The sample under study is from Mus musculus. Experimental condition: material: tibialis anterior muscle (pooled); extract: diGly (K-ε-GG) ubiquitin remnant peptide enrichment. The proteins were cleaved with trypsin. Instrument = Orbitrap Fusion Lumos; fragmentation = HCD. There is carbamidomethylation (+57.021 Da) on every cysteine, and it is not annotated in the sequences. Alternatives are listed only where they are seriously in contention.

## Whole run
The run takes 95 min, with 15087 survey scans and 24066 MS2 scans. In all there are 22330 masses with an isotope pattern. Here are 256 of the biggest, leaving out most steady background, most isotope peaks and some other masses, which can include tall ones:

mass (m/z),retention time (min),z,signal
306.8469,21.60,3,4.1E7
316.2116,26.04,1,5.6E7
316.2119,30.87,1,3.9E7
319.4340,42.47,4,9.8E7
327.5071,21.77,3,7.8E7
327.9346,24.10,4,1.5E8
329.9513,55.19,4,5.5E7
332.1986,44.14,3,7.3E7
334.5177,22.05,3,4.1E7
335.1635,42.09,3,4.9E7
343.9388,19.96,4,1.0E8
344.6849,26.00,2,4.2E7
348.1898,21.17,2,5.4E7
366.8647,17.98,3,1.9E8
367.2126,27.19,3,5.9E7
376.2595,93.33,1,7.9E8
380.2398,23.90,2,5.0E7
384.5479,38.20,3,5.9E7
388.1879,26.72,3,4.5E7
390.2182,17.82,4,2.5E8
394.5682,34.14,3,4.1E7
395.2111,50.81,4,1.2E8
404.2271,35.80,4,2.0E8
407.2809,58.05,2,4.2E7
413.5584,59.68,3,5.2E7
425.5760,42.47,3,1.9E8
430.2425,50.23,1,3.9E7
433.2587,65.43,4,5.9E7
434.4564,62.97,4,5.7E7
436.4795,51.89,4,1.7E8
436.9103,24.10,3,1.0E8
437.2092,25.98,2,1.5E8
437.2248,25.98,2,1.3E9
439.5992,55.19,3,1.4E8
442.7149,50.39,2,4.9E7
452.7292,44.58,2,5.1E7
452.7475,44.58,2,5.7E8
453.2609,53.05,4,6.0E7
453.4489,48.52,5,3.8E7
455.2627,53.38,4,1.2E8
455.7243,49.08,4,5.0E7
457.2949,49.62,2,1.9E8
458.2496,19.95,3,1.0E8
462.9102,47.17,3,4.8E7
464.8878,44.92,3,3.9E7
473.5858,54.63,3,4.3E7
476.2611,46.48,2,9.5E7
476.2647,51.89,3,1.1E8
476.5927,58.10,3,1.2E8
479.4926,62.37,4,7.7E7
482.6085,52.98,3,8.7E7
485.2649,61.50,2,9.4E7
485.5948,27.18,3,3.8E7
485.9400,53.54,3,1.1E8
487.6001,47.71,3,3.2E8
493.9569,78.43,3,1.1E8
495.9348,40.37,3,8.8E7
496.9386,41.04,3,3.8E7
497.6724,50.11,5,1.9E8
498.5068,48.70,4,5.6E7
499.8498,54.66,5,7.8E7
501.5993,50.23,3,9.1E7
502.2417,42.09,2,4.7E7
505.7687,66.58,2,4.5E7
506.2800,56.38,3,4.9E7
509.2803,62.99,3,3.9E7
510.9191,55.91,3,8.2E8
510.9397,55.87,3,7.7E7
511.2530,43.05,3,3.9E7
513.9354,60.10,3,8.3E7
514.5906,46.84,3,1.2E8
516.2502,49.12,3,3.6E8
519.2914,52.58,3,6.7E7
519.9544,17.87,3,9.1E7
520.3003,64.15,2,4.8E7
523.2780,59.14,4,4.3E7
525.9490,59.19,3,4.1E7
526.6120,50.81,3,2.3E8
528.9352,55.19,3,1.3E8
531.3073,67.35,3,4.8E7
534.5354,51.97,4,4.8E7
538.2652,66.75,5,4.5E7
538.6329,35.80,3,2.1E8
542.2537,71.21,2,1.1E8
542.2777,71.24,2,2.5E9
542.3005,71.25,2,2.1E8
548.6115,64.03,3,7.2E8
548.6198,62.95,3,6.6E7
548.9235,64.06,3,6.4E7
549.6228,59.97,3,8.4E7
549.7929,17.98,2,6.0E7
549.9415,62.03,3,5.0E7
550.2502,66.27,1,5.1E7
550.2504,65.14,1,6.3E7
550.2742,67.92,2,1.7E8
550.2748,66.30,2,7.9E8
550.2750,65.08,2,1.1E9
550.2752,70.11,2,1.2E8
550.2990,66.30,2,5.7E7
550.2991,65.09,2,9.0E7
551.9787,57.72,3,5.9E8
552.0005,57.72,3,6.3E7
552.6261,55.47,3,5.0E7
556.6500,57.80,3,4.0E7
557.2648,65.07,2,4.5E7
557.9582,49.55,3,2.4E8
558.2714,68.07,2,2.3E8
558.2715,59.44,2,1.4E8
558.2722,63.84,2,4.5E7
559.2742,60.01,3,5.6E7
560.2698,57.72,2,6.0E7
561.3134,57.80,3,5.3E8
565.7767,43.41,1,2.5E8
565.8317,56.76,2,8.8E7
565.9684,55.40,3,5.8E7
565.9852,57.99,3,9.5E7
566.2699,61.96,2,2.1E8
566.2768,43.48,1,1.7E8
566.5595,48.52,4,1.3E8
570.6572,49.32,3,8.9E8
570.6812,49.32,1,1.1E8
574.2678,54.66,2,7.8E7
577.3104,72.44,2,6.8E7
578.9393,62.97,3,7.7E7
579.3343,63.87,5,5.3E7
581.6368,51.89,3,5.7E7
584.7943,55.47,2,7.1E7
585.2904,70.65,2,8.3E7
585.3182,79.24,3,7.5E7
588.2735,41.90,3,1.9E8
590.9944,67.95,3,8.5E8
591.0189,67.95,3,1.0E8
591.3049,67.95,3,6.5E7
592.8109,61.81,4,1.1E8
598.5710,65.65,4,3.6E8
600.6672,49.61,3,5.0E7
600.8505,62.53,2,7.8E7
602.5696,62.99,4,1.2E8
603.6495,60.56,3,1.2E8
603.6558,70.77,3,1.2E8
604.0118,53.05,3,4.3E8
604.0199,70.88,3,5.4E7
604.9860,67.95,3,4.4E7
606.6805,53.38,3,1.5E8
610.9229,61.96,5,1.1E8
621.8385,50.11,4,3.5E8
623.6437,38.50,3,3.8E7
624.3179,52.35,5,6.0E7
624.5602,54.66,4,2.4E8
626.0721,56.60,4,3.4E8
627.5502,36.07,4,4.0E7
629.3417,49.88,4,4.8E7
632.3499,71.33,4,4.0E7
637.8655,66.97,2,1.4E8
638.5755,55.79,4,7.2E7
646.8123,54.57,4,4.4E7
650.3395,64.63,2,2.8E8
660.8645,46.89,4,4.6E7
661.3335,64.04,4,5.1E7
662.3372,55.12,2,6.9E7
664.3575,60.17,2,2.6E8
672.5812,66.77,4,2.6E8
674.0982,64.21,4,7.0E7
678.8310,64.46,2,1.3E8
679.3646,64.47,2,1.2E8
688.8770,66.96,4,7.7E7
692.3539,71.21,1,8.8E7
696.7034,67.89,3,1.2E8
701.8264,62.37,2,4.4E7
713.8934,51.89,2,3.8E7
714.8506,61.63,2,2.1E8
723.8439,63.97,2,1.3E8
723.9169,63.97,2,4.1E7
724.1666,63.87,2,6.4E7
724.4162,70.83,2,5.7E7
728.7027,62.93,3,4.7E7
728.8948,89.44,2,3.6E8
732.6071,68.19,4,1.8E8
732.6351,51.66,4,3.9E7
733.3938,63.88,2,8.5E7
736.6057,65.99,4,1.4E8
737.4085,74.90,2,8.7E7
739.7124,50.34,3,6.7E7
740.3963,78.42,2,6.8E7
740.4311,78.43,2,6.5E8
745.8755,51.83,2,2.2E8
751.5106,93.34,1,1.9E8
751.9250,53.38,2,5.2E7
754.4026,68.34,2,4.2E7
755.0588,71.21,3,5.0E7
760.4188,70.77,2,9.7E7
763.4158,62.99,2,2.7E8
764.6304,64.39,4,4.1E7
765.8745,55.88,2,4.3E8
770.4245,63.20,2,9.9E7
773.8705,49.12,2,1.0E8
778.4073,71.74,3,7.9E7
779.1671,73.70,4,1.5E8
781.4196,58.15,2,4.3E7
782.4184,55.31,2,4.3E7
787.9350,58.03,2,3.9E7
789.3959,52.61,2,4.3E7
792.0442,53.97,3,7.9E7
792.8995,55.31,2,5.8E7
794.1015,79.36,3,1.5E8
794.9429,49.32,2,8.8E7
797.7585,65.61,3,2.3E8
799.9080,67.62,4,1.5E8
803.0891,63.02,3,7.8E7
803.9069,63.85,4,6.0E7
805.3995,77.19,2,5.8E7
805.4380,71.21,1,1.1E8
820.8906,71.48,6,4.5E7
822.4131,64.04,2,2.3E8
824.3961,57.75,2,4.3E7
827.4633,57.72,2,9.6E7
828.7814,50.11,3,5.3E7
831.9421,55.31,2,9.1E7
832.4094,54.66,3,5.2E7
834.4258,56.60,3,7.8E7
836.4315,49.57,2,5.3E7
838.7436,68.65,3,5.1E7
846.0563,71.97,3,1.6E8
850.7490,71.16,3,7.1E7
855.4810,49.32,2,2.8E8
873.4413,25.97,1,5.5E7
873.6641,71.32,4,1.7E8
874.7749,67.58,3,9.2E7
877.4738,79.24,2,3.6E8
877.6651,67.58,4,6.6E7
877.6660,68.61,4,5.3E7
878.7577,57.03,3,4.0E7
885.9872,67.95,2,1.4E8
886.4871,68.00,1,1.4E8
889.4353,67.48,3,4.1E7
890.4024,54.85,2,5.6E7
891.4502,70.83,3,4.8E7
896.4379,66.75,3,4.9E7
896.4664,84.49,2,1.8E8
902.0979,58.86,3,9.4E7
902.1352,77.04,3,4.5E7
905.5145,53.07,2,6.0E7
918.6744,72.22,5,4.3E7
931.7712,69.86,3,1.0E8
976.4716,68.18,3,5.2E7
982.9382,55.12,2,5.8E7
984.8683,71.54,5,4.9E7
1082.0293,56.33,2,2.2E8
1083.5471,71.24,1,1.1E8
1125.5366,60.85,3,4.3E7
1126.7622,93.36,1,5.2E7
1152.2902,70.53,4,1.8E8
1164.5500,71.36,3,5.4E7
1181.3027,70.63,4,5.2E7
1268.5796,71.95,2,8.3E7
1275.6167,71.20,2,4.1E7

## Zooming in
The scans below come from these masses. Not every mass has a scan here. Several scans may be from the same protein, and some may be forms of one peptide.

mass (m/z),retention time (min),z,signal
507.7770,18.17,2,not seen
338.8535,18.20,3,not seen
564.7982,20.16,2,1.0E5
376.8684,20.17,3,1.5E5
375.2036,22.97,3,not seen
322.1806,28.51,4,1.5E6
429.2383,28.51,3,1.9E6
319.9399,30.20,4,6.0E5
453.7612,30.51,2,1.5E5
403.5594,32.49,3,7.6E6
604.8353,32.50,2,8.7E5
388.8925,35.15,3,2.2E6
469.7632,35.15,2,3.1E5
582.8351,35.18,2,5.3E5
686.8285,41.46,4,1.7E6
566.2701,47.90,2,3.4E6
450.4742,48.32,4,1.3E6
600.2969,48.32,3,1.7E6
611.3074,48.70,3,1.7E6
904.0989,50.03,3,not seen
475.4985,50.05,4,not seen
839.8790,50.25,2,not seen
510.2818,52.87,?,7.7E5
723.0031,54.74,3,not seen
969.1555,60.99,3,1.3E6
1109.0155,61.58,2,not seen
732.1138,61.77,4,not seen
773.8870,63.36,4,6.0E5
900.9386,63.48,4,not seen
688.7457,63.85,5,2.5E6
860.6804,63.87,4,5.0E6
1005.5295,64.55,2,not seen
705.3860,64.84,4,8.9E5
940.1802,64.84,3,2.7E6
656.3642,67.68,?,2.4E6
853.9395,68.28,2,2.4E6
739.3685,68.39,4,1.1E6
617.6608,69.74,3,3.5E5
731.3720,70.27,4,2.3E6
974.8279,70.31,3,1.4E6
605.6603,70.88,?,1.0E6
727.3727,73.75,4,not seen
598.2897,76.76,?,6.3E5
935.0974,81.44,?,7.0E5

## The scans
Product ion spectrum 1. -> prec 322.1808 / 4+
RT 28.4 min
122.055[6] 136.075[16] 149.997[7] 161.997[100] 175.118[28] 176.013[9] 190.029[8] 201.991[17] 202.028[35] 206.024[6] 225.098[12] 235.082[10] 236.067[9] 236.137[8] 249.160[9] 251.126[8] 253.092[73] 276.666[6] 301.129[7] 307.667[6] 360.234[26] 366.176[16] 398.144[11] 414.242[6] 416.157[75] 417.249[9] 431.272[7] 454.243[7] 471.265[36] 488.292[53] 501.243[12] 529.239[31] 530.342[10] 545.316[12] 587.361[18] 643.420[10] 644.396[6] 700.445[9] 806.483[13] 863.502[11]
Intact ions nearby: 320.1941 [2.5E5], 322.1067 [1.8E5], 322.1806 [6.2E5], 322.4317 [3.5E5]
Hits:
  IDHYIVQK(gg)R (99%)
Labelled peaks: 175.118 is y1, 417.249 is y2, 545.316 is y3, 366.176 is b3, 529.239 is b4, 501.243 is a4, 136.075 is imm(Y)

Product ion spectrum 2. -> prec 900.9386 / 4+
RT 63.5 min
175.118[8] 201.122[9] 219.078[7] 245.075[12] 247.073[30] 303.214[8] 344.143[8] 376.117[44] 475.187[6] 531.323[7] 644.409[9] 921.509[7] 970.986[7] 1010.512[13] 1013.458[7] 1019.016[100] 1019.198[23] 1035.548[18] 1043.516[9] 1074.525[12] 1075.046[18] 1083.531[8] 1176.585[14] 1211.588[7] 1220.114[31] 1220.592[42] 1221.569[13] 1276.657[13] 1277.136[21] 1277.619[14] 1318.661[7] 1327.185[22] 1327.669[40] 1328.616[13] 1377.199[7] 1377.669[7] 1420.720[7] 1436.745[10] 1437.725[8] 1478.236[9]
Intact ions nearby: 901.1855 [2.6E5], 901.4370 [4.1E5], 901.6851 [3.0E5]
Hits:
  MDEVTADSVTLSWEPPKYDGGSSINNYIVEKR (99%)
Labelled peaks: 175.118 is y1, 303.214 is y2, 531.323 is y4, 644.409 is y5, 921.509 is y7, 1035.548 is y8, 1436.745 is y13, 1019.016 is y18++, 1083.531 is y19++, 1176.585 is y20++, 1220.114 is y21++, 1276.657 is y22++, 1327.185 is y23++, 247.073 is b2, 376.117 is b3, 475.187 is b4, 1010.512 is y18-NH3++, 1074.525 is y19-H2O++, 1075.046 is y19-NH3++, 1211.588 is y21-NH3++, 1318.661 is y23-NH3++, 219.078 is a2, 201.122 is internal VT, 245.075 is internal DE, 344.143 is internal DEV

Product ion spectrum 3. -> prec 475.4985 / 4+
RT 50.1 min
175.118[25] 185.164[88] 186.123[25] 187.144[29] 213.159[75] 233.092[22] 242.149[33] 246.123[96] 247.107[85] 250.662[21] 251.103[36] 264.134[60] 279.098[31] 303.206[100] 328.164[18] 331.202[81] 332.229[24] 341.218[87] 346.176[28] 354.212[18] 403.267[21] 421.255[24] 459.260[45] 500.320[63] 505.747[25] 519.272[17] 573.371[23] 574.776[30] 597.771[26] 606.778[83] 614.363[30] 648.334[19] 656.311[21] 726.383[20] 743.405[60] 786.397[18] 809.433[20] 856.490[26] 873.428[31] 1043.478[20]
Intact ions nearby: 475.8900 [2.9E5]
Hits:
  YDTGKFVMTIENPAGKK (90%)
Labelled peaks: 332.229 is y3, 403.267 is y4, 500.320 is y5, 250.662 is y5++, 614.363 is y6, 743.405 is y7, 856.490 is y8, 279.098 is b2, 1043.478 is b9, 242.149 is y5-NH3++, 726.383 is y7-NH3, 251.103 is a2, 354.212 is internal PAGK

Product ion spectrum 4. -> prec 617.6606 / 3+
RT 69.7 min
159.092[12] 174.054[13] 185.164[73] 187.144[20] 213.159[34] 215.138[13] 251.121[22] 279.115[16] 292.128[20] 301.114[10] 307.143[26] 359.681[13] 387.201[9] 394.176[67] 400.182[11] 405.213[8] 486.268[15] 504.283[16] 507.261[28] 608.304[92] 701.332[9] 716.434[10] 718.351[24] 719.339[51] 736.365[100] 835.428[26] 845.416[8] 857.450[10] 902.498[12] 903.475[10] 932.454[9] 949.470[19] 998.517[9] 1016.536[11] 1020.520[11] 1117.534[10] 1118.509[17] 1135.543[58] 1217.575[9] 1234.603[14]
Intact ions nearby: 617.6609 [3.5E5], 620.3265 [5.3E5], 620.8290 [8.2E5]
Hits:
  LVW(kyn)TLVDANVQTLSCK (90%)
Labelled peaks: 307.143 is y2, 394.176 is y3, 507.261 is y4, 608.304 is y5, 736.365 is y6, 835.428 is y7, 949.470 is y8, 1020.520 is y9, 1135.543 is y10, 1234.603 is y11, 213.159 is b2, 504.283 is b4, 716.434 is b6, 902.498 is b8, 1016.536 is b9, 718.351 is y6-H2O, 719.339 is y6-NH3, 359.681 is y6-H2O++, 932.454 is y8-NH3, 1117.534 is y10-H2O, 1118.509 is y10-NH3, 1217.575 is y11-NH3, 486.268 is b4-H2O, 998.517 is b9-H2O, 185.164 is a2, 187.144 is internal TL-CO, 215.138 is internal TL, 292.128 is internal W(kyn)T, 301.114 is internal DAN, 387.201 is internal W(kyn)TL-H2O, 400.182 is internal VDAN, 405.213 is internal W(kyn)TL, 159.092 is imm(W)

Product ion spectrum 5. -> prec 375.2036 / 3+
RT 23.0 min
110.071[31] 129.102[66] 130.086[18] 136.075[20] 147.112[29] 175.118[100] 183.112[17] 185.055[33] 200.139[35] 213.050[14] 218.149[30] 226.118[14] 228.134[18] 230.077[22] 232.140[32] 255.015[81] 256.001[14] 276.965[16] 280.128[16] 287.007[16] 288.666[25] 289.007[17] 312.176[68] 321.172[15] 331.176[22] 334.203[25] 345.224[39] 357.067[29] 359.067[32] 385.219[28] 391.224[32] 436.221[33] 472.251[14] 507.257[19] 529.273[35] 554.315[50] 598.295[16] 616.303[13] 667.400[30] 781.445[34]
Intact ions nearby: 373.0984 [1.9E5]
Hits:
  DNINLK(gg)HR (99%)
Labelled peaks: 175.118 is y1, 312.176 is y2, 554.315 is y3, 667.400 is y4, 334.203 is y4++, 781.445 is y5, 391.224 is y5++, 230.077 is b2, 213.050 is b2-NH3, 110.071 is imm(H)

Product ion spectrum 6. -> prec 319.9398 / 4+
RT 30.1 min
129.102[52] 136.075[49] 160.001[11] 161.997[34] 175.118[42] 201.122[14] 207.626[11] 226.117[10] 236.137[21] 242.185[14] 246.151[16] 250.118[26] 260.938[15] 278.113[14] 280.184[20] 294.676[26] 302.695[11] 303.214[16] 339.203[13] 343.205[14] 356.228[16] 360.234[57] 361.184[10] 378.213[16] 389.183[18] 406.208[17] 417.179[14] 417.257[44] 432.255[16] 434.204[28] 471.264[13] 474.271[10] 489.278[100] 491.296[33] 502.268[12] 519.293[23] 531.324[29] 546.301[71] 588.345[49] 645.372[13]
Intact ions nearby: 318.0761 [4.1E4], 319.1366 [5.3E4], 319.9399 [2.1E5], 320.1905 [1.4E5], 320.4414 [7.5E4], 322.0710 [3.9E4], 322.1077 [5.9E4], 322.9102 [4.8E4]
Hits:
  IKNYIVEK(gg)R (99%)
Labelled peaks: 175.118 is y1, 417.257 is y2, 546.301 is y3, 645.372 is y4, 242.185 is b2, 356.228 is b3, 519.293 is b4, 339.203 is b3-NH3, 502.268 is b4-NH3, 491.296 is a4, 406.208 is internal KNY, 136.075 is imm(Y)

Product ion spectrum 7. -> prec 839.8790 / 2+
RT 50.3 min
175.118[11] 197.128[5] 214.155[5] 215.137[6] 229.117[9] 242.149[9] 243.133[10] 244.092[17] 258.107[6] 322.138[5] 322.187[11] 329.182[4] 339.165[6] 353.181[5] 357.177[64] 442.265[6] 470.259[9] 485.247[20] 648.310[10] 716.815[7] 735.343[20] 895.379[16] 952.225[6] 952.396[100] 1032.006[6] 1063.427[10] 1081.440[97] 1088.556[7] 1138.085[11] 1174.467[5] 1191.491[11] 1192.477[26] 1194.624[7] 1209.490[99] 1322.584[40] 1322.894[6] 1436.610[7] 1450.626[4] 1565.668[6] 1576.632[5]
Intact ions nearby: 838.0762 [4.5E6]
Hits: unassigned

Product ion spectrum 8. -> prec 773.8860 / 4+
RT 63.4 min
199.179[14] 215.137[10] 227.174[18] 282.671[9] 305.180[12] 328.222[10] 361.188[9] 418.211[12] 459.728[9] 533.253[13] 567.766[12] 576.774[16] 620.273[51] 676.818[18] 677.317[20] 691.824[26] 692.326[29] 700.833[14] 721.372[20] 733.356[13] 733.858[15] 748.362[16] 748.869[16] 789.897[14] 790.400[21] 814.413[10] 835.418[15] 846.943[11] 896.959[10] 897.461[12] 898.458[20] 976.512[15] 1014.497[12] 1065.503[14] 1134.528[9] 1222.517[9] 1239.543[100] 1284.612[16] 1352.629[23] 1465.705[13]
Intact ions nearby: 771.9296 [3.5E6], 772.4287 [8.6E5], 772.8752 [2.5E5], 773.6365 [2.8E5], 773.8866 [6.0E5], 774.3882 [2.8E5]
Hits:
  HRANIENTESFTLLIIPECNRYDTGK as its M+1 isotope (90%)
Labelled peaks: 305.180 is y3, 1239.543 is y10, 620.273 is y10++, 1352.629 is y11, 676.818 is y11++, 1465.705 is y12, 733.356 is y12++, 789.897 is y13++, 896.959 is y15++, 721.372 is b6, 361.188 is b6++, 835.418 is b7, 418.211 is b7++, 1065.503 is b9, 533.253 is b9++, 576.774 is b10++, 700.833 is b12++, 1222.517 is y10-NH3, 459.728 is b8-H2O++, 1134.528 is b10-H2O, 567.766 is b10-H2O++, 691.824 is b12-H2O++, 692.326 is b12-NH3++, 748.362 is b13-H2O++, 748.869 is b13-NH3++, 199.179 is internal LL-CO, 215.137 is internal TL, 227.174 is internal LL, 328.222 is internal TLL, 677.317 is y11++ isotope, 733.858 is y12++ isotope, 790.400 is y13++ isotope, 897.461 is y15++ isotope

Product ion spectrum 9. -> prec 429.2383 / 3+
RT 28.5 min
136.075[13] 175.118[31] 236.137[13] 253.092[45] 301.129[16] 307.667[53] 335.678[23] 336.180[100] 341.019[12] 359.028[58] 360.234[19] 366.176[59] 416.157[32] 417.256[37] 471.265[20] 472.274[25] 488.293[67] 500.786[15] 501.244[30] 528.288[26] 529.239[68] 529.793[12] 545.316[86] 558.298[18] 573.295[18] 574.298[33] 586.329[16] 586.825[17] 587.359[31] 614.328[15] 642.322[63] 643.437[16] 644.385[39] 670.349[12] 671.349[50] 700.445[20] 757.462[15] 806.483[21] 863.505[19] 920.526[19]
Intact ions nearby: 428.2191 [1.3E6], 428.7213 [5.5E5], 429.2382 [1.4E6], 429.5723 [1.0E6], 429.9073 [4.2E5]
The same neutral mass as scan 1, at another charge and at about the same time. Shared peaks include that scan's b3, b4, y1, y2 and y3.
Hits:
  IDHYIVQK(gg)R (99%)
Labelled peaks: 175.118 is y1, 417.256 is y2, 545.316 is y3, 644.385 is y4, 757.462 is y5, 920.526 is y6, 366.176 is b3, 529.239 is b4, 642.322 is b5, 528.288 is y3-NH3, 501.244 is a4, 614.328 is a5, 416.157 is internal DHY, 136.075 is imm(Y)

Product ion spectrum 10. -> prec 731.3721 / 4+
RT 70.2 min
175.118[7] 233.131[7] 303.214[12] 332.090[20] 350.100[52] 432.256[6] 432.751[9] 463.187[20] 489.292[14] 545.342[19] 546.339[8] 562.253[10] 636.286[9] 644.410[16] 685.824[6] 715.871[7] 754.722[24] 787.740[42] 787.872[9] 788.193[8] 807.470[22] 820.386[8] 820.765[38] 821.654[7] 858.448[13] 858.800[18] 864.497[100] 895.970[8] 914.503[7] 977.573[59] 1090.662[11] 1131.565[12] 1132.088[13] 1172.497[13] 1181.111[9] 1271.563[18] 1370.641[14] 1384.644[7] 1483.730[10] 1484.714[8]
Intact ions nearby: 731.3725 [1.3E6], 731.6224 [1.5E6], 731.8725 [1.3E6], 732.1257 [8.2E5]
Hits:
  DSM(ox)IVVWERPASDGGSEILGYVLEKR (99%)
Labelled peaks: 175.118 is y1, 303.214 is y2, 432.256 is y3, 545.342 is y4, 644.410 is y5, 807.470 is y6, 864.497 is y7, 432.751 is y7++, 977.573 is y8, 489.292 is y8++, 1090.662 is y9, 895.970 is y17++, 1131.565 is y20++, 754.722 is y20+++, 1181.111 is y21++, 787.740 is y21+++, 820.765 is y22+++, 858.448 is y23+++, 350.100 is b3, 463.187 is b4, 562.253 is b5, 332.090 is b3-H2O, 1370.641 is b12-NH3, 685.824 is b12-NH3++

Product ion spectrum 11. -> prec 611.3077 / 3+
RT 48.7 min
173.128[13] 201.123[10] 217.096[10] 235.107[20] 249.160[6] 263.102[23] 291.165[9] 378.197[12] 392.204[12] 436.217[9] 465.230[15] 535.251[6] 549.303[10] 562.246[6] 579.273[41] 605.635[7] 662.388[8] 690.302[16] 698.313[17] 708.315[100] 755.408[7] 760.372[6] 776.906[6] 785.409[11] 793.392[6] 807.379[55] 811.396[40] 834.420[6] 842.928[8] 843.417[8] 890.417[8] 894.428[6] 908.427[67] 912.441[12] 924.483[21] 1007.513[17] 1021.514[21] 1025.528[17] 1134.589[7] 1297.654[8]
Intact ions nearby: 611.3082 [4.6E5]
Hits:
  FDSGKYILTVENSSGSK (99%)
Labelled peaks: 291.165 is y3, 378.197 is y4, 465.230 is y5, 579.273 is y6, 708.315 is y7, 807.379 is y8, 908.427 is y9, 1021.514 is y10, 1134.589 is y11, 1297.654 is y12, 785.409 is y15++, 842.928 is y16++, 263.102 is b2, 535.251 is b5, 698.313 is b6, 811.396 is b7, 924.483 is b8, 1025.528 is b9, 562.246 is y6-NH3, 690.302 is y7-H2O, 890.417 is y9-H2O, 793.392 is b7-H2O, 1007.513 is b9-H2O, 235.107 is a2, 605.635 is p-NH3+++, 173.128 is internal TV-CO, 201.123 is internal TV, 436.217 is internal SGKY

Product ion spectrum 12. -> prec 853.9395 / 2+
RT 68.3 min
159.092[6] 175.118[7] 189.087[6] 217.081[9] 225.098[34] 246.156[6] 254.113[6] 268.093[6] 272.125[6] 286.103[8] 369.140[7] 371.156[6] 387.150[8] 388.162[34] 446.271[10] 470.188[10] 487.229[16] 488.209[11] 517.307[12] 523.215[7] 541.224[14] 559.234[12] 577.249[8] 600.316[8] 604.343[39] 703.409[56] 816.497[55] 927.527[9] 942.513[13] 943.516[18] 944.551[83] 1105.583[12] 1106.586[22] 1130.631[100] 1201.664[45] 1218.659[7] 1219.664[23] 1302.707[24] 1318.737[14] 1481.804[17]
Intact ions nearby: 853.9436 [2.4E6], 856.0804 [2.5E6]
Hits:
  DTSTTAWQIVSATVAR (99%)
Labelled peaks: 175.118 is y1, 246.156 is y2, 446.271 is y4, 517.307 is y5, 604.343 is y6, 703.409 is y7, 816.497 is y8, 944.551 is y9, 1130.631 is y10, 1201.664 is y11, 1302.707 is y12, 217.081 is b2, 577.249 is b6, 927.527 is y9-NH3, 286.103 is b3-H2O, 387.150 is b4-H2O, 559.234 is b6-H2O, 189.087 is a2, 487.229 is internal TAWQ, 159.092 is imm(W)

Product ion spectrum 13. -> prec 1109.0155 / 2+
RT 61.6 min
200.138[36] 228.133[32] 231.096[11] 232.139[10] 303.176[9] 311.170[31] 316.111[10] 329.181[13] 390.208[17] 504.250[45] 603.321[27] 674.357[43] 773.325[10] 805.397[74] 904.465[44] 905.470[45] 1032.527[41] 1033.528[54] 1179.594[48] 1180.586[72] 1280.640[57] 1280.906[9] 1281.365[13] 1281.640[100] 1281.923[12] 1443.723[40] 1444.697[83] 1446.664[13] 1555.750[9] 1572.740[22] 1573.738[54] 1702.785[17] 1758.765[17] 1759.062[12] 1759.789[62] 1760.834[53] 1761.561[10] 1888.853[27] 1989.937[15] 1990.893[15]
Hits:
  NLTEGEEYTFQVMAVNSAGR as its M+1 isotope (45%)
Labelled peaks: 232.139 is y2, 303.176 is y3, 390.208 is y4, 504.250 is y5, 603.321 is y6, 674.357 is y7, 805.397 is y8, 904.465 is y9, 1032.527 is y10, 1179.594 is y11, 1280.640 is y12, 1572.740 is y14, 228.133 is b2, 329.181 is b3, 773.325 is b7, 311.170 is b3-H2O, 200.138 is a2, 231.096 is internal TE, 316.111 is internal EGE, 905.470 is y9 isotope, 1033.528 is y10 isotope, 1180.586 is y11 isotope, 1281.640 is y12 isotope, 1573.738 is y14 isotope

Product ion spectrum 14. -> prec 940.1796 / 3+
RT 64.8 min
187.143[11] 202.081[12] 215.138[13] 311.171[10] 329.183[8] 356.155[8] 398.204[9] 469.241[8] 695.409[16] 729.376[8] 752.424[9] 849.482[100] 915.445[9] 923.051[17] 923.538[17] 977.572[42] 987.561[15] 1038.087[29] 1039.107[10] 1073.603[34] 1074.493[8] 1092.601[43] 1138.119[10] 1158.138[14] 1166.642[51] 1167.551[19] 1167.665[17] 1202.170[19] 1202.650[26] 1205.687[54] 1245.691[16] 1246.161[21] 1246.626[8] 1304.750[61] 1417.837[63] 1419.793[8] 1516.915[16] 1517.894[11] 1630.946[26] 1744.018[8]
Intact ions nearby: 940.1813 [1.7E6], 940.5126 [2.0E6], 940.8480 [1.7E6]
Hits:
  LTNSAGEATETLNVIVLDKPGPPTGPVK (99%)
Labelled peaks: 695.409 is y7, 752.424 is y8, 849.482 is y9, 977.572 is y10, 1092.601 is y11, 1205.687 is y12, 1304.750 is y13, 1417.837 is y14, 1516.915 is y15, 1630.946 is y16, 1744.018 is y17, 923.051 is y18++, 987.561 is y19++, 1038.087 is y20++, 1073.603 is y21++, 1138.119 is y22++, 1166.642 is y23++, 1202.170 is y24++, 1245.691 is y25++, 215.138 is b2, 329.183 is b3, 1158.138 is y23-NH3++, 311.171 is b3-H2O, 398.204 is b4-H2O, 469.241 is b5-H2O, 187.143 is a2, 202.081 is internal NS

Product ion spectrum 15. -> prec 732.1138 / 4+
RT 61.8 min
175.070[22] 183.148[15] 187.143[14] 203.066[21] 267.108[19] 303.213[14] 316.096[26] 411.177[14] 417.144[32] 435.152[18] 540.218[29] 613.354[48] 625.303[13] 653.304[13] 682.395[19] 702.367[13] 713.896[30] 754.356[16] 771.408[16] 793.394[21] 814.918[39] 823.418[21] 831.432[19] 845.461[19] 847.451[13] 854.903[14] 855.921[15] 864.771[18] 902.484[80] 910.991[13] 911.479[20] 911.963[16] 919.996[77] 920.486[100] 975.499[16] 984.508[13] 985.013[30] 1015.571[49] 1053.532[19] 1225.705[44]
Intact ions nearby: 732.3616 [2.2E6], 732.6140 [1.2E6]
Hits:
  DSMTISWHEPLSDGGSPILGYHIERK (99%)
Labelled peaks: 303.213 is y2, 682.395 is y5, 845.461 is y6, 902.484 is y7, 1015.571 is y8, 1225.705 is y10, 613.354 is y10++, 713.896 is y13++, 771.408 is y14++, 814.918 is y15++, 919.996 is y17++, 984.508 is y18++, 702.367 is y19+++, 793.394 is y21+++, 864.771 is y23+++, 203.066 is b2, 435.152 is b4, 910.991 is y17-H2O++, 911.479 is y17-NH3++, 975.499 is y18-H2O++, 316.096 is b3-H2O, 417.144 is b4-H2O, 175.070 is a2, 267.108 is internal HE, 411.177 is internal SWH, 540.218 is internal SWHE, 985.013 is y18++ isotope

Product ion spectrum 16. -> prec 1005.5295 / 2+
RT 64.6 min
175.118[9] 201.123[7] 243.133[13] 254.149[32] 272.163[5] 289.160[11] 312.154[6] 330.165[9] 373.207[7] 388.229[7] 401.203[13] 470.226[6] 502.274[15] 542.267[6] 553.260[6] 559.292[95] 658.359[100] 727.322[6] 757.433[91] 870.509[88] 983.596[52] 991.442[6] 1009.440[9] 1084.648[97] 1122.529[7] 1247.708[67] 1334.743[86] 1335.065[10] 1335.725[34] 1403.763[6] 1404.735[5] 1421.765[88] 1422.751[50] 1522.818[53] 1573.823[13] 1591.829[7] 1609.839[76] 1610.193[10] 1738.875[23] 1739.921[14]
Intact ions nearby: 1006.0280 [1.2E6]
Hits:
  ASIESTSSYTLLVVGNVNR (99%)
Labelled peaks: 175.118 is y1, 289.160 is y2, 388.229 is y3, 502.274 is y4, 559.292 is y5, 658.359 is y6, 757.433 is y7, 870.509 is y8, 983.596 is y9, 1084.648 is y10, 1247.708 is y11, 1334.743 is y12, 1421.765 is y13, 1522.818 is y14, 1609.839 is y15, 1738.875 is y16, 272.163 is b3, 401.203 is b4, 542.267 is y5-NH3, 1403.763 is y13-H2O, 1404.735 is y13-NH3, 1591.829 is y15-H2O, 254.149 is b3-H2O, 470.226 is b5-H2O, 1009.440 is b10-H2O, 1122.529 is b11-H2O, 373.207 is a4, 201.123 is internal SI, 243.133 is internal IE, 312.154 is internal SIE-H2O, 330.165 is internal SIE

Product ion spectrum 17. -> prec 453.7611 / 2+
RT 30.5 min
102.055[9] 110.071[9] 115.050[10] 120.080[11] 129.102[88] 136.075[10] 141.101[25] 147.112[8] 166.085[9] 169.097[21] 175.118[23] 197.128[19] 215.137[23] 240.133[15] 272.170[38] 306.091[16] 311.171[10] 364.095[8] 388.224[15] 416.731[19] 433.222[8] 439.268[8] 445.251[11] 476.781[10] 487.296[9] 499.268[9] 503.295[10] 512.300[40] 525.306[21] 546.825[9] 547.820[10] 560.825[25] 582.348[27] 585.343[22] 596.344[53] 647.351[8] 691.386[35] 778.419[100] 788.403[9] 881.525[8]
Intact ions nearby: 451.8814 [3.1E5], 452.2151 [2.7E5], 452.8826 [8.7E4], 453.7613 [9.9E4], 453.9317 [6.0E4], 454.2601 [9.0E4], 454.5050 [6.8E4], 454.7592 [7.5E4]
Hits:
  KSGFVNVR (90%)
Labelled peaks: 175.118 is y1, 388.224 is y3, 487.296 is y4, 691.386 is y6, 778.419 is y7, 120.080 is imm(F)

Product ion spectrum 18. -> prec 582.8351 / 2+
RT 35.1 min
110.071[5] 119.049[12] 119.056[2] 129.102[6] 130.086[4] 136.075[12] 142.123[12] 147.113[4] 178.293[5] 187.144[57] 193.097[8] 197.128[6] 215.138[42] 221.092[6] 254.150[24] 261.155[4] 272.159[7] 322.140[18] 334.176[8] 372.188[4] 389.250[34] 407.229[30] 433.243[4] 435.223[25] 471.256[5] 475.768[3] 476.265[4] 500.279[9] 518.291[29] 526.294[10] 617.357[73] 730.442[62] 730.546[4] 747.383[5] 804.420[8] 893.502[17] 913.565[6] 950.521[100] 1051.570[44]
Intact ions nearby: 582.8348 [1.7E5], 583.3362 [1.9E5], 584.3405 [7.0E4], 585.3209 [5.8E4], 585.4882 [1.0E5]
Hits:
  ITGYIVEK(gg)K (98%)
Labelled peaks: 147.113 is y1, 389.250 is y2, 518.291 is y3, 617.357 is y4, 730.442 is y5, 893.502 is y6, 950.521 is y7, 475.768 is y7++, 1051.570 is y8, 526.294 is y8++, 215.138 is b2, 272.159 is b3, 435.223 is b4, 129.102 is y1-H2O, 130.086 is y1-NH3, 500.279 is y3-H2O, 197.128 is b2-H2O, 254.150 is b3-H2O, 187.144 is a2, 407.229 is a4, 193.097 is internal GY-CO, 221.092 is internal GY, 322.140 is internal TGY, 334.176 is internal GYI, 372.188 is internal EK(gg), 433.243 is internal GYIV, 471.256 is internal VEK(gg), 136.075 is imm(Y)

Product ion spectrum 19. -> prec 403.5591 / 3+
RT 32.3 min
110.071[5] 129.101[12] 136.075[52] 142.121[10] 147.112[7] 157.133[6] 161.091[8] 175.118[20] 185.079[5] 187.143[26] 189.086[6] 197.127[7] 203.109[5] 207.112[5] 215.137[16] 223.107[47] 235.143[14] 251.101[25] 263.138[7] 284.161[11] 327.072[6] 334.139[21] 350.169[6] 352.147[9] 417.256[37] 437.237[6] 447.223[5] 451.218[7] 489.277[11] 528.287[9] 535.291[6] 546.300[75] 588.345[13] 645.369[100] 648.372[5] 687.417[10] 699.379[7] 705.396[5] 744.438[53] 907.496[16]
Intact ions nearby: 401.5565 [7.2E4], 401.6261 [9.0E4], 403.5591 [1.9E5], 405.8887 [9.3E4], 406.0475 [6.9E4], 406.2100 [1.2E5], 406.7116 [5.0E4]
Hits:
  ITSYVVEK(gg)R (99%)
Labelled peaks: 175.118 is y1, 417.256 is y2, 546.300 is y3, 645.369 is y4, 744.438 is y5, 907.496 is y6, 215.137 is b2, 528.287 is y3-H2O, 197.127 is b2-H2O, 284.161 is b3-H2O, 447.223 is b4-H2O, 187.143 is a2, 161.091 is internal TS-CO, 189.086 is internal TS, 223.107 is internal SY-CO, 235.143 is internal YV-CO, 251.101 is internal SY, 263.138 is internal YV, 334.139 is internal TSY-H2O, 350.169 is internal SYV, 352.147 is internal TSY, 451.218 is internal TSYV, 136.075 is imm(Y)

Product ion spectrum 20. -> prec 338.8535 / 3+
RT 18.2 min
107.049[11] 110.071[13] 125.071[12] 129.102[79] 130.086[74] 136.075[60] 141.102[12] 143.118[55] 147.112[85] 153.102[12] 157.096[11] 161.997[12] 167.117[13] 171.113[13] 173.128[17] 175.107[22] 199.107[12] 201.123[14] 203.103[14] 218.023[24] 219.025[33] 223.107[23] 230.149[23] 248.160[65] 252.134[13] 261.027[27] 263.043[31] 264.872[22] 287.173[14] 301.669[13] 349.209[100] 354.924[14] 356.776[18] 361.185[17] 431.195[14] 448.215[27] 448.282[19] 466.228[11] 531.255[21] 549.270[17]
Hits:
  KSYSTVTTK (99%)
Labelled peaks: 147.112 is y1, 248.160 is y2, 349.209 is y3, 175.107 is y3++, 466.228 is b4, 129.102 is y1-H2O, 130.086 is y1-NH3, 230.149 is y2-H2O, 199.107 is b2-NH3, 361.185 is b3-H2O, 448.215 is b4-H2O, 549.270 is b5-H2O, 173.128 is internal TV-CO, 201.123 is internal TV, 203.103 is internal TT, 136.075 is imm(Y)

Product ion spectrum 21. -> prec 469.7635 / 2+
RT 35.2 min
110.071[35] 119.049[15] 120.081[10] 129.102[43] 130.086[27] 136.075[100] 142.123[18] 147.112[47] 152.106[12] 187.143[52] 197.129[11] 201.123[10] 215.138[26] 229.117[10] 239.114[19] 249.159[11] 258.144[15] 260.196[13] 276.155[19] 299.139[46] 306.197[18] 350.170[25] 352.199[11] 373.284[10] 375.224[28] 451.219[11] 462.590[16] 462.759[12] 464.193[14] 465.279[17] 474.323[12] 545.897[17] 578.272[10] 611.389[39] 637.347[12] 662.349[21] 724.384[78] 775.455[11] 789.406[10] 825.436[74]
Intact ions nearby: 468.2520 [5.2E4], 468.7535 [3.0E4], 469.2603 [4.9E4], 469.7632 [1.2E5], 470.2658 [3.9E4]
Compared with scan 19, the neutral mass is about 270.14 Da lighter. The peaks in common include that scan's b2. Shifted by that mass: scan 19's y2 to 147.112 (y1 here), y3 to 276.155 (y2 here), y4 to 375.224 (y3 here), y6 to 637.347 (y5 here).
Hits:
  ITSYVVEK (99%)
Labelled peaks: 147.112 is y1, 276.155 is y2, 375.224 is y3, 637.347 is y5, 724.384 is y6, 825.436 is y7, 215.138 is b2, 129.102 is y1-H2O, 130.086 is y1-NH3, 258.144 is y2-H2O, 197.129 is b2-H2O, 187.143 is a2, 201.123 is internal VE-CO, 229.117 is internal VE, 350.170 is internal SYV, 451.219 is internal TSYV, 136.075 is imm(Y)

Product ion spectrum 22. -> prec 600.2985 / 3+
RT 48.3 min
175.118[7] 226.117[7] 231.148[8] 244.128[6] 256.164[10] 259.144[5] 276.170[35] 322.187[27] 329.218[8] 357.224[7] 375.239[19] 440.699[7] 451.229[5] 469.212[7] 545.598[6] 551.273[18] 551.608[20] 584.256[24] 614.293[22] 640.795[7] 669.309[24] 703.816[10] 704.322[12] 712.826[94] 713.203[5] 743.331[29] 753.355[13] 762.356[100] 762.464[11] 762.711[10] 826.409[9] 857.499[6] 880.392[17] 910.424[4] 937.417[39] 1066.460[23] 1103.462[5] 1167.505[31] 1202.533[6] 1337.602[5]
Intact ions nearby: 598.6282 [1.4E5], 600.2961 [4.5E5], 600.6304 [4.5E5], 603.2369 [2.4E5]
Hits:
  FKVSGLTEGHEYEFR (99%)
Labelled peaks: 175.118 is y1, 322.187 is y2, 451.229 is y3, 226.117 is y3++, 614.293 is y4, 743.331 is y5, 880.392 is y6, 440.699 is y6++, 937.417 is y7, 469.212 is y7++, 1066.460 is y8, 1167.505 is y9, 584.256 is y9++, 640.795 is y10++, 1337.602 is y11, 669.309 is y11++, 712.826 is y12++, 762.356 is y13++, 826.409 is y14++, 551.273 is y14+++, 276.170 is b2, 375.239 is b3, 703.816 is y12-H2O++, 753.355 is y13-H2O++, 259.144 is b2-NH3, 357.224 is b3-H2O, 244.128 is internal VSG, 551.608 is y14+++ isotope, 704.322 is y12-H2O++ isotope

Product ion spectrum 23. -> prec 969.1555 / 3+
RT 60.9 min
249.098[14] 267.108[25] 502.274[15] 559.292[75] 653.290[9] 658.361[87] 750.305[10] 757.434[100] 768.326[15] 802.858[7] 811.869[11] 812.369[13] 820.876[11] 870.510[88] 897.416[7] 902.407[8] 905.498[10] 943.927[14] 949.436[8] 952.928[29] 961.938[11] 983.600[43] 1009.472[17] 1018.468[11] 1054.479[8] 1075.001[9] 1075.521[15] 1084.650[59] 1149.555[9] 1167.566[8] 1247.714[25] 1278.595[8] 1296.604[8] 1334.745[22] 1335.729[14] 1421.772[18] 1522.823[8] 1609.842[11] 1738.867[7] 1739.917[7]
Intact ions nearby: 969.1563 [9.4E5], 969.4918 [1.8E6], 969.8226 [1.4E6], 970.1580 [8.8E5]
Against scan 16, this peptide measures about 895.40 Da heavier. Recurring here: that scan's y9, y10, y11, y12, y13, y14, y15 and y16. Moved by the same mass: scan 16's b3 to 1167.566 (b11 here), b4 to 1296.604 (b12 here).
Hits:
  EHGESLDKASIESTSSYTLLVVGNVNR (99%)
Labelled peaks: 502.274 is y4, 559.292 is y5, 658.361 is y6, 757.434 is y7, 870.510 is y8, 983.600 is y9, 1084.650 is y10, 1247.714 is y11, 1334.745 is y12, 1421.772 is y13, 1522.823 is y14, 1609.842 is y15, 1738.867 is y16, 267.108 is b2, 653.290 is b6, 768.326 is b7, 1054.479 is b10, 1167.566 is b11, 1296.604 is b12, 961.938 is b18++, 1018.468 is b19++, 1075.001 is b20++, 249.098 is b2-H2O, 750.305 is b7-H2O, 949.436 is b9-H2O, 1149.555 is b11-H2O, 1278.595 is b12-H2O, 820.876 is b16-H2O++, 902.407 is b17-H2O++, 952.928 is b18-H2O++, 1009.472 is b19-H2O++

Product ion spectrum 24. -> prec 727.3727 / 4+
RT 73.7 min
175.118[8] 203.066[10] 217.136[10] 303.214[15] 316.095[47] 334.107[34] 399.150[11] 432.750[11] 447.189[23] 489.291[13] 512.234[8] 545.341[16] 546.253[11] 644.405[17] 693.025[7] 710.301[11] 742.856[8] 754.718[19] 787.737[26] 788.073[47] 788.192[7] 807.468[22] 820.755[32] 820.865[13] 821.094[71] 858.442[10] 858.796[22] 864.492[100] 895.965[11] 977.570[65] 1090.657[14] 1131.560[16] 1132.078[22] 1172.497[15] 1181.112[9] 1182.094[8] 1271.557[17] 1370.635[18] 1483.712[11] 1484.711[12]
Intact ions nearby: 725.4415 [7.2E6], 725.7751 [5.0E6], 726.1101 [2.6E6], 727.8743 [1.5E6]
Against scan 10, this peptide measures about 16.00 Da lighter. Shared peaks include scan 10's y8++, y9, y17++, y20++, y20+++, y21++, y21+++ and y22+++. Moved by the same mass: scan 10's b3 to 334.107, b4 to 447.189, b5 to 546.253.
Hits:
  DSMIVVWERPASDGGSEILGYVLEKR (99%)
Labelled peaks: 175.118 is y1, 303.214 is y2, 545.341 is y4, 644.405 is y5, 807.468 is y6, 864.492 is y7, 432.750 is y7++, 977.570 is y8, 489.291 is y8++, 1090.657 is y9, 895.965 is y17++, 1131.560 is y20++, 754.718 is y20+++, 1181.112 is y21++, 787.737 is y21+++, 820.755 is y22+++, 203.066 is b2, 334.107 is b3, 447.189 is b4, 546.253 is b5, 316.095 is b3-H2O, 788.073 is y21+++ isotope, 821.094 is y22+++ isotope

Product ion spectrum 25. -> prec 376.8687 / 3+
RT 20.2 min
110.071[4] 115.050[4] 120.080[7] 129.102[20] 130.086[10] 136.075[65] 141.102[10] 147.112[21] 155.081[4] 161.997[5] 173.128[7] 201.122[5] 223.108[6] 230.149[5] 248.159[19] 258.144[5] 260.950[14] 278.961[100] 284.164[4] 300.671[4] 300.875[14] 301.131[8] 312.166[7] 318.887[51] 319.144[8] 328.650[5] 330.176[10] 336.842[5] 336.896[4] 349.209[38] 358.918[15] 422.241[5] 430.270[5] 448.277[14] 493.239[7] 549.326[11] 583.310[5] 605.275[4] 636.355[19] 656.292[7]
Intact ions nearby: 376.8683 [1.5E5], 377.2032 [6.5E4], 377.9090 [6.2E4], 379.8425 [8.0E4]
Relative to scan 20, the neutral mass is about 114.05 Da heavier. Shared peaks include that scan's y1, y2 and y3.
Hits:
  K(gg)SYSTVTTK (99%)
Labelled peaks: 147.112 is y1, 248.159 is y2, 349.209 is y3, 448.277 is y4, 549.326 is y5, 636.355 is y6, 330.176 is b2, 493.239 is b3, 129.102 is y1-H2O, 130.086 is y1-NH3, 230.149 is y2-H2O, 430.270 is y4-H2O, 312.166 is b2-H2O, 173.128 is internal TV-CO, 201.122 is internal TV, 136.075 is imm(Y)

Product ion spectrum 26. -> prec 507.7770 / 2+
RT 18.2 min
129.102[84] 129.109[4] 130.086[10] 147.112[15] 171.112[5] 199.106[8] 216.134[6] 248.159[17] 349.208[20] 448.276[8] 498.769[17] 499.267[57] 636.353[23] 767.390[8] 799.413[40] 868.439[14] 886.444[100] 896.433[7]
The same neutral mass as scan 20, at another charge and at about the same time. Recurring here: that scan's y1, y2 and y3.
Hits:
  KSYSTVTTK (99%)
Labelled peaks: 147.112 is y1, 248.159 is y2, 349.208 is y3, 448.276 is y4, 636.353 is y6, 799.413 is y7, 886.444 is y8, 216.134 is b2, 767.390 is b7, 868.439 is b8, 129.102 is y1-H2O, 130.086 is y1-NH3, 199.106 is b2-NH3, 498.769 is p-H2O++, 499.267 is p-NH3++

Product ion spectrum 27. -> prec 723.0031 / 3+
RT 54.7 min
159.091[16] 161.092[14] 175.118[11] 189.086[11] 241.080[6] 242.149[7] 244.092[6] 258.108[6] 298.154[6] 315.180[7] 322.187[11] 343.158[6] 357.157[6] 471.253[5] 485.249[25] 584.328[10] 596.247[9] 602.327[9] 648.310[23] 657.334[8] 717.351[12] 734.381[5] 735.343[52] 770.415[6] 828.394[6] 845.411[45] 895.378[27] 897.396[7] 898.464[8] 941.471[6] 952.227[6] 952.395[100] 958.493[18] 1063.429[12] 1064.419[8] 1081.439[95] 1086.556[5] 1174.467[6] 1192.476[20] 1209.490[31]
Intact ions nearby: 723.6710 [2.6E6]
Hits:
  TSWKVDQLQEGCSYYFR (99%)
Labelled peaks: 175.118 is y1, 322.187 is y2, 485.249 is y3, 648.310 is y4, 735.343 is y5, 895.378 is y6, 952.395 is y7, 1081.439 is y8, 1209.490 is y9, 189.086 is b2, 602.327 is b5, 717.351 is b6, 845.411 is b7, 958.493 is b8, 1086.556 is b9, 1063.429 is y8-H2O, 1064.419 is y8-NH3, 1192.476 is y9-NH3, 596.247 is y9-H2O++, 357.157 is b3-H2O, 941.471 is b8-NH3, 161.092 is a2, 242.149 is internal QL, 244.092 is internal DQ, 258.108 is internal QE, 315.180 is internal WK, 343.158 is internal VDQ, 471.253 is internal KVDQ, 159.091 is imm(W)

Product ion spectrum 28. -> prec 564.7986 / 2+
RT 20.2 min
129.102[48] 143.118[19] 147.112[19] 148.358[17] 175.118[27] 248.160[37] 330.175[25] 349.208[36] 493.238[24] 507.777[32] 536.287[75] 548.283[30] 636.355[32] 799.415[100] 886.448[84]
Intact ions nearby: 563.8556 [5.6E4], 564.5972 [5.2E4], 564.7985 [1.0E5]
The same neutral mass as scan 25, at another charge and at about the same time. Shared peaks include that scan's b2, b3, y1, y2, y3 and y6.
Hits:
  K(gg)SYSTVTTK (99%)
Labelled peaks: 147.112 is y1, 248.160 is y2, 349.208 is y3, 636.355 is y6, 799.415 is y7, 886.448 is y8, 330.175 is b2, 493.238 is b3, 129.102 is y1-H2O

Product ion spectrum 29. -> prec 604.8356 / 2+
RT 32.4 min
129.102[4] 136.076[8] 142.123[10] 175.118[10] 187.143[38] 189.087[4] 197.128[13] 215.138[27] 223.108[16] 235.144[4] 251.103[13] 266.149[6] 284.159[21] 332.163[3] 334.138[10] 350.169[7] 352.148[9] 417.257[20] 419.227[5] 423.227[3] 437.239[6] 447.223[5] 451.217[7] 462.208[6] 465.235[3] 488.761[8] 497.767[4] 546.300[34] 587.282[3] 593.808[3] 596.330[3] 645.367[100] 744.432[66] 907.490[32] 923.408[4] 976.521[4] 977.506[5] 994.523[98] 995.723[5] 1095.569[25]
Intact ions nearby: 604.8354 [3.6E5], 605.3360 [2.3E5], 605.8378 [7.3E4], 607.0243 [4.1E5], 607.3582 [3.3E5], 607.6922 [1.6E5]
Same neutral mass as scan 19, in a different charge state and at about the same time. The peaks in common include scan 19's b2, y1, y2, y3, y4, y5 and y6.
Hits:
  ITSYVVEK(gg)R (99%)
Labelled peaks: 175.118 is y1, 417.257 is y2, 546.300 is y3, 645.367 is y4, 744.432 is y5, 907.490 is y6, 994.523 is y7, 497.767 is y7++, 1095.569 is y8, 215.138 is b2, 465.235 is b4, 976.521 is y7-H2O, 977.506 is y7-NH3, 488.761 is y7-H2O++, 197.128 is b2-H2O, 284.159 is b3-H2O, 447.223 is b4-H2O, 187.143 is a2, 437.239 is a4, 596.330 is p-NH3++, 189.087 is internal TS, 223.108 is internal SY-CO, 251.103 is internal SY, 334.138 is internal TSY-H2O, 350.169 is internal SYV, 352.148 is internal TSY, 451.217 is internal TSYV, 136.076 is imm(Y)

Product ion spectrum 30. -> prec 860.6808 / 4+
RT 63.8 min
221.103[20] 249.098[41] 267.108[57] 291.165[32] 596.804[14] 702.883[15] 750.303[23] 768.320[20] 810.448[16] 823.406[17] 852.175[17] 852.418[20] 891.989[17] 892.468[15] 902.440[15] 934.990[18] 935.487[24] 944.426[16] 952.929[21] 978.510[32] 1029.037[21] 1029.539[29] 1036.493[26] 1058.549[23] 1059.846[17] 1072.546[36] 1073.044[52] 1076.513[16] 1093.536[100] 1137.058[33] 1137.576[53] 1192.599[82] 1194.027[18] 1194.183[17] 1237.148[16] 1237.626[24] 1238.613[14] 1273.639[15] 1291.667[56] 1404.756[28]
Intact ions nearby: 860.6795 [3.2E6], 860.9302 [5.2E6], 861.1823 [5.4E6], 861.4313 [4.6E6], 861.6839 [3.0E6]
Relative to scan 23, the neutral mass is about 534.25 Da heavier. The peaks in common include scan 23's b2 and b7. Shifted by that mass: that scan's y5 to 1093.536 (y10 here), y6 to 1192.599 (y11 here), y7 to 1291.667 (y12 here), y8 to 1404.756 (y13 here).
Hits:
  EHGESLDKASIESTSSYTLLVVGNVNRFDSGK (90%)
Labelled peaks: 291.165 is y3, 823.406 is y7, 1093.536 is y10, 1192.599 is y11, 596.804 is y11++, 1291.667 is y12, 1404.756 is y13, 702.883 is y13++, 934.990 is y17++, 978.510 is y18++, 1029.037 is y19++, 1072.546 is y20++, 1137.058 is y21++, 1237.148 is y23++, 1058.549 is y30+++, 267.108 is b2, 768.320 is b7, 1076.513 is y10-NH3, 249.098 is b2-H2O, 750.303 is b7-H2O, 952.929 is b18-H2O++, 935.487 is y17++ isotope, 1029.539 is y19++ isotope, 1073.044 is y20++ isotope

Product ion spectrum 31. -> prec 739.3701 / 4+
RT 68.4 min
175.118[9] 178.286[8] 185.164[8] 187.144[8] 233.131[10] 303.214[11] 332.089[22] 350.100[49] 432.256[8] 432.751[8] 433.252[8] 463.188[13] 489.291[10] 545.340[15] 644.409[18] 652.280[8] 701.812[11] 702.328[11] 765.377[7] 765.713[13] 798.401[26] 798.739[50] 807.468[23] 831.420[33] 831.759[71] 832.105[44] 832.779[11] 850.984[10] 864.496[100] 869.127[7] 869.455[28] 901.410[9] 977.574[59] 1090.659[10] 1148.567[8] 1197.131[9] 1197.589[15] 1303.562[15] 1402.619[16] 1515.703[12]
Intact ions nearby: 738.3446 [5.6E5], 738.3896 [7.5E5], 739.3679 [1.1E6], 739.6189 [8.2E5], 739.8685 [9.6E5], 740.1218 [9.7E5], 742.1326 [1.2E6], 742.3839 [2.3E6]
Relative to scan 10, the neutral mass is about 31.99 Da heavier. The peaks in common include scan 10's y4, y5, y6, y7, y7++, y8, y8++ and y9. Moved by the same mass, divided by the ion's charge: scan 10's y20+++ to 765.377, y21++ to 1197.131, y21+++ to 798.401, y22+++ to 831.420, y23+++ to 869.127.
Hits:
  DSM(ox)IVVW(diox)ERPASDGGSEILGYVLEKR (70%)
Labelled peaks: 175.118 is y1, 303.214 is y2, 432.256 is y3, 545.340 is y4, 644.409 is y5, 807.468 is y6, 864.496 is y7, 432.751 is y7++, 977.574 is y8, 489.291 is y8++, 1090.659 is y9, 765.377 is y20+++, 1197.131 is y21++, 798.401 is y21+++, 831.420 is y22+++, 869.127 is y23+++, 350.100 is b3, 463.188 is b4, 332.089 is b3-H2O, 1197.589 is b10-CH4SO, 1402.619 is b12-NH3, 701.812 is b12-NH3++, 433.252 is y7++ isotope, 765.713 is y20+++ isotope, 798.739 is y21+++ isotope, 831.759 is y22+++ isotope

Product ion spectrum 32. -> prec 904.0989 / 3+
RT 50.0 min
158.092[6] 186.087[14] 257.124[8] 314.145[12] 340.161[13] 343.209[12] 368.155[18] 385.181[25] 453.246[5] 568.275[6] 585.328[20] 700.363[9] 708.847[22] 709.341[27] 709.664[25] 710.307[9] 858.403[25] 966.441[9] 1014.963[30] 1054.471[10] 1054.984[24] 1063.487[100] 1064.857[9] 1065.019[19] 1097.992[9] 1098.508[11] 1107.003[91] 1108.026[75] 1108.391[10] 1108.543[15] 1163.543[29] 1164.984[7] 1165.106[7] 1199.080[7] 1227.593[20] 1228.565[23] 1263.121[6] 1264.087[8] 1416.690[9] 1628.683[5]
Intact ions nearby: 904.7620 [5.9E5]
Hits:
  NAAGAISPPSEPSDAITCRDDLEAPR (90%)
Labelled peaks: 343.209 is y3, 585.328 is y5, 700.363 is y6, 1416.690 is y12, 708.847 is y12++, 858.403 is y15++, 966.441 is y17++, 1014.963 is y18++, 1107.003 is y20++, 1163.543 is y21++, 1199.080 is y22++, 1227.593 is y23++, 186.087 is b2, 257.124 is b3, 314.145 is b4, 385.181 is b5, 1063.487 is b21++, 1054.984 is y19-NH3++, 1097.992 is y20-H2O++, 1098.508 is y20-NH3++, 368.155 is b5-NH3, 568.275 is b7-NH3, 1054.471 is b21-H2O++, 158.092 is a2

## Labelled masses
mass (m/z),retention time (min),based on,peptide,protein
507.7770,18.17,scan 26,KSYSTVTTK,Ttn
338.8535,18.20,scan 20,KSYSTVTTK,Ttn
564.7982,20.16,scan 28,K(gg)SYSTVTTK,Ttn
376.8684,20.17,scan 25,K(gg)SYSTVTTK,Ttn
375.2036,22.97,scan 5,DNINLK(gg)HR,Ttn
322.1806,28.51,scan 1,IDHYIVQK(gg)R,Ttn
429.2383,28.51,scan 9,IDHYIVQK(gg)R,Ttn
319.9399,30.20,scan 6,IKNYIVEK(gg)R,Ttn
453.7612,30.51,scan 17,KSGFVNVR,Ttn
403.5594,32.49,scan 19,ITSYVVEK(gg)R,Ttn
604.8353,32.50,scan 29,ITSYVVEK(gg)R,Ttn
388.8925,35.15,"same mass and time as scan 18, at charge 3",ITGYIVEK(gg)K,Ttn
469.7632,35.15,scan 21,ITSYVVEK,Ttn
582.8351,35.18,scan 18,ITGYIVEK(gg)K,Ttn
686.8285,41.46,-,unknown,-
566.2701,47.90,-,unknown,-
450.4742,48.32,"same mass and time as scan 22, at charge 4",FKVSGLTEGHEYEFR,Ttn
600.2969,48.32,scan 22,FKVSGLTEGHEYEFR,Ttn
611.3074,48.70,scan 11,FDSGKYILTVENSSGSK,Ttn
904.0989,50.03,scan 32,NAAGAISPPSEPSDAITCRDDLEAPR,Ttn
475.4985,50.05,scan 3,YDTGKFVMTIENPAGKK,Ttn
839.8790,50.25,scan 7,unknown,-
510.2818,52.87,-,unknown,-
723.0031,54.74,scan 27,TSWKVDQLQEGCSYYFR,Ttn
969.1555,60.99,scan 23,EHGESLDKASIESTSSYTLLVVGNVNR,Ttn
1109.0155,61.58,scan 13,NLTEGEEYTFQVMAVNSAGR as its M+1 isotope (only a guess),"Ttn, if the peptide is right"
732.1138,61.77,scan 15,DSMTISWHEPLSDGGSPILGYHIERK,Ttn
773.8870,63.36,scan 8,HRANIENTESFTLLIIPECNRYDTGK as its M+1 isotope,Ttn
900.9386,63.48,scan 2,MDEVTADSVTLSWEPPKYDGGSSINNYIVEKR,Ttn
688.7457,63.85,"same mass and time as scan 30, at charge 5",EHGESLDKASIESTSSYTLLVVGNVNRFDSGK,Ttn
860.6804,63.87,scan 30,EHGESLDKASIESTSSYTLLVVGNVNRFDSGK,Ttn
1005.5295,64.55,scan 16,ASIESTSSYTLLVVGNVNR,Ttn
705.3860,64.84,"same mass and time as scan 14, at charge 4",LTNSAGEATETLNVIVLDKPGPPTGPVK,Ttn
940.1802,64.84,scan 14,LTNSAGEATETLNVIVLDKPGPPTGPVK,Ttn
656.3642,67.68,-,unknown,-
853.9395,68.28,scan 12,DTSTTAWQIVSATVAR,Ttn
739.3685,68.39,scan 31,DSM(ox)IVVW(diox)ERPASDGGSEILGYVLEKR (uncertain),"Ttn, if the peptide is right"
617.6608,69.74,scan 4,LVW(kyn)TLVDANVQTLSCK,Ttn
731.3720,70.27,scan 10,DSM(ox)IVVWERPASDGGSEILGYVLEKR,Ttn
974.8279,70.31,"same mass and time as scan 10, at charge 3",DSM(ox)IVVWERPASDGGSEILGYVLEKR,Ttn
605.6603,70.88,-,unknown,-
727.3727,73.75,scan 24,DSMIVVWERPASDGGSEILGYVLEKR,Ttn
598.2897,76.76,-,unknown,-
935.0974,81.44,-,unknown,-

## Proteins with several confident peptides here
- Scans 1, 2, 3, 4, 5, 6, 8, 9, 10, 11, 12, 14, 15, 16, 17, 18, 19, 20, 21, 22, 23, 24, 25, 26, 27, 28, 29, 30 and 32: 23 peptides of Titin (Ttn, A2ASS6). These scans cover residues 22602-22652, 22701-22709, 23062-23087, 23177-23185, 23224-23249, 23376-23384, 23503-23517, 23686-23729, 23772-23780, 23797-23813, 24011-24086, 24259-24267, 24471-24486 and 24540-24565 of its 35213 residues. Scans 13 and 31 may belong here too.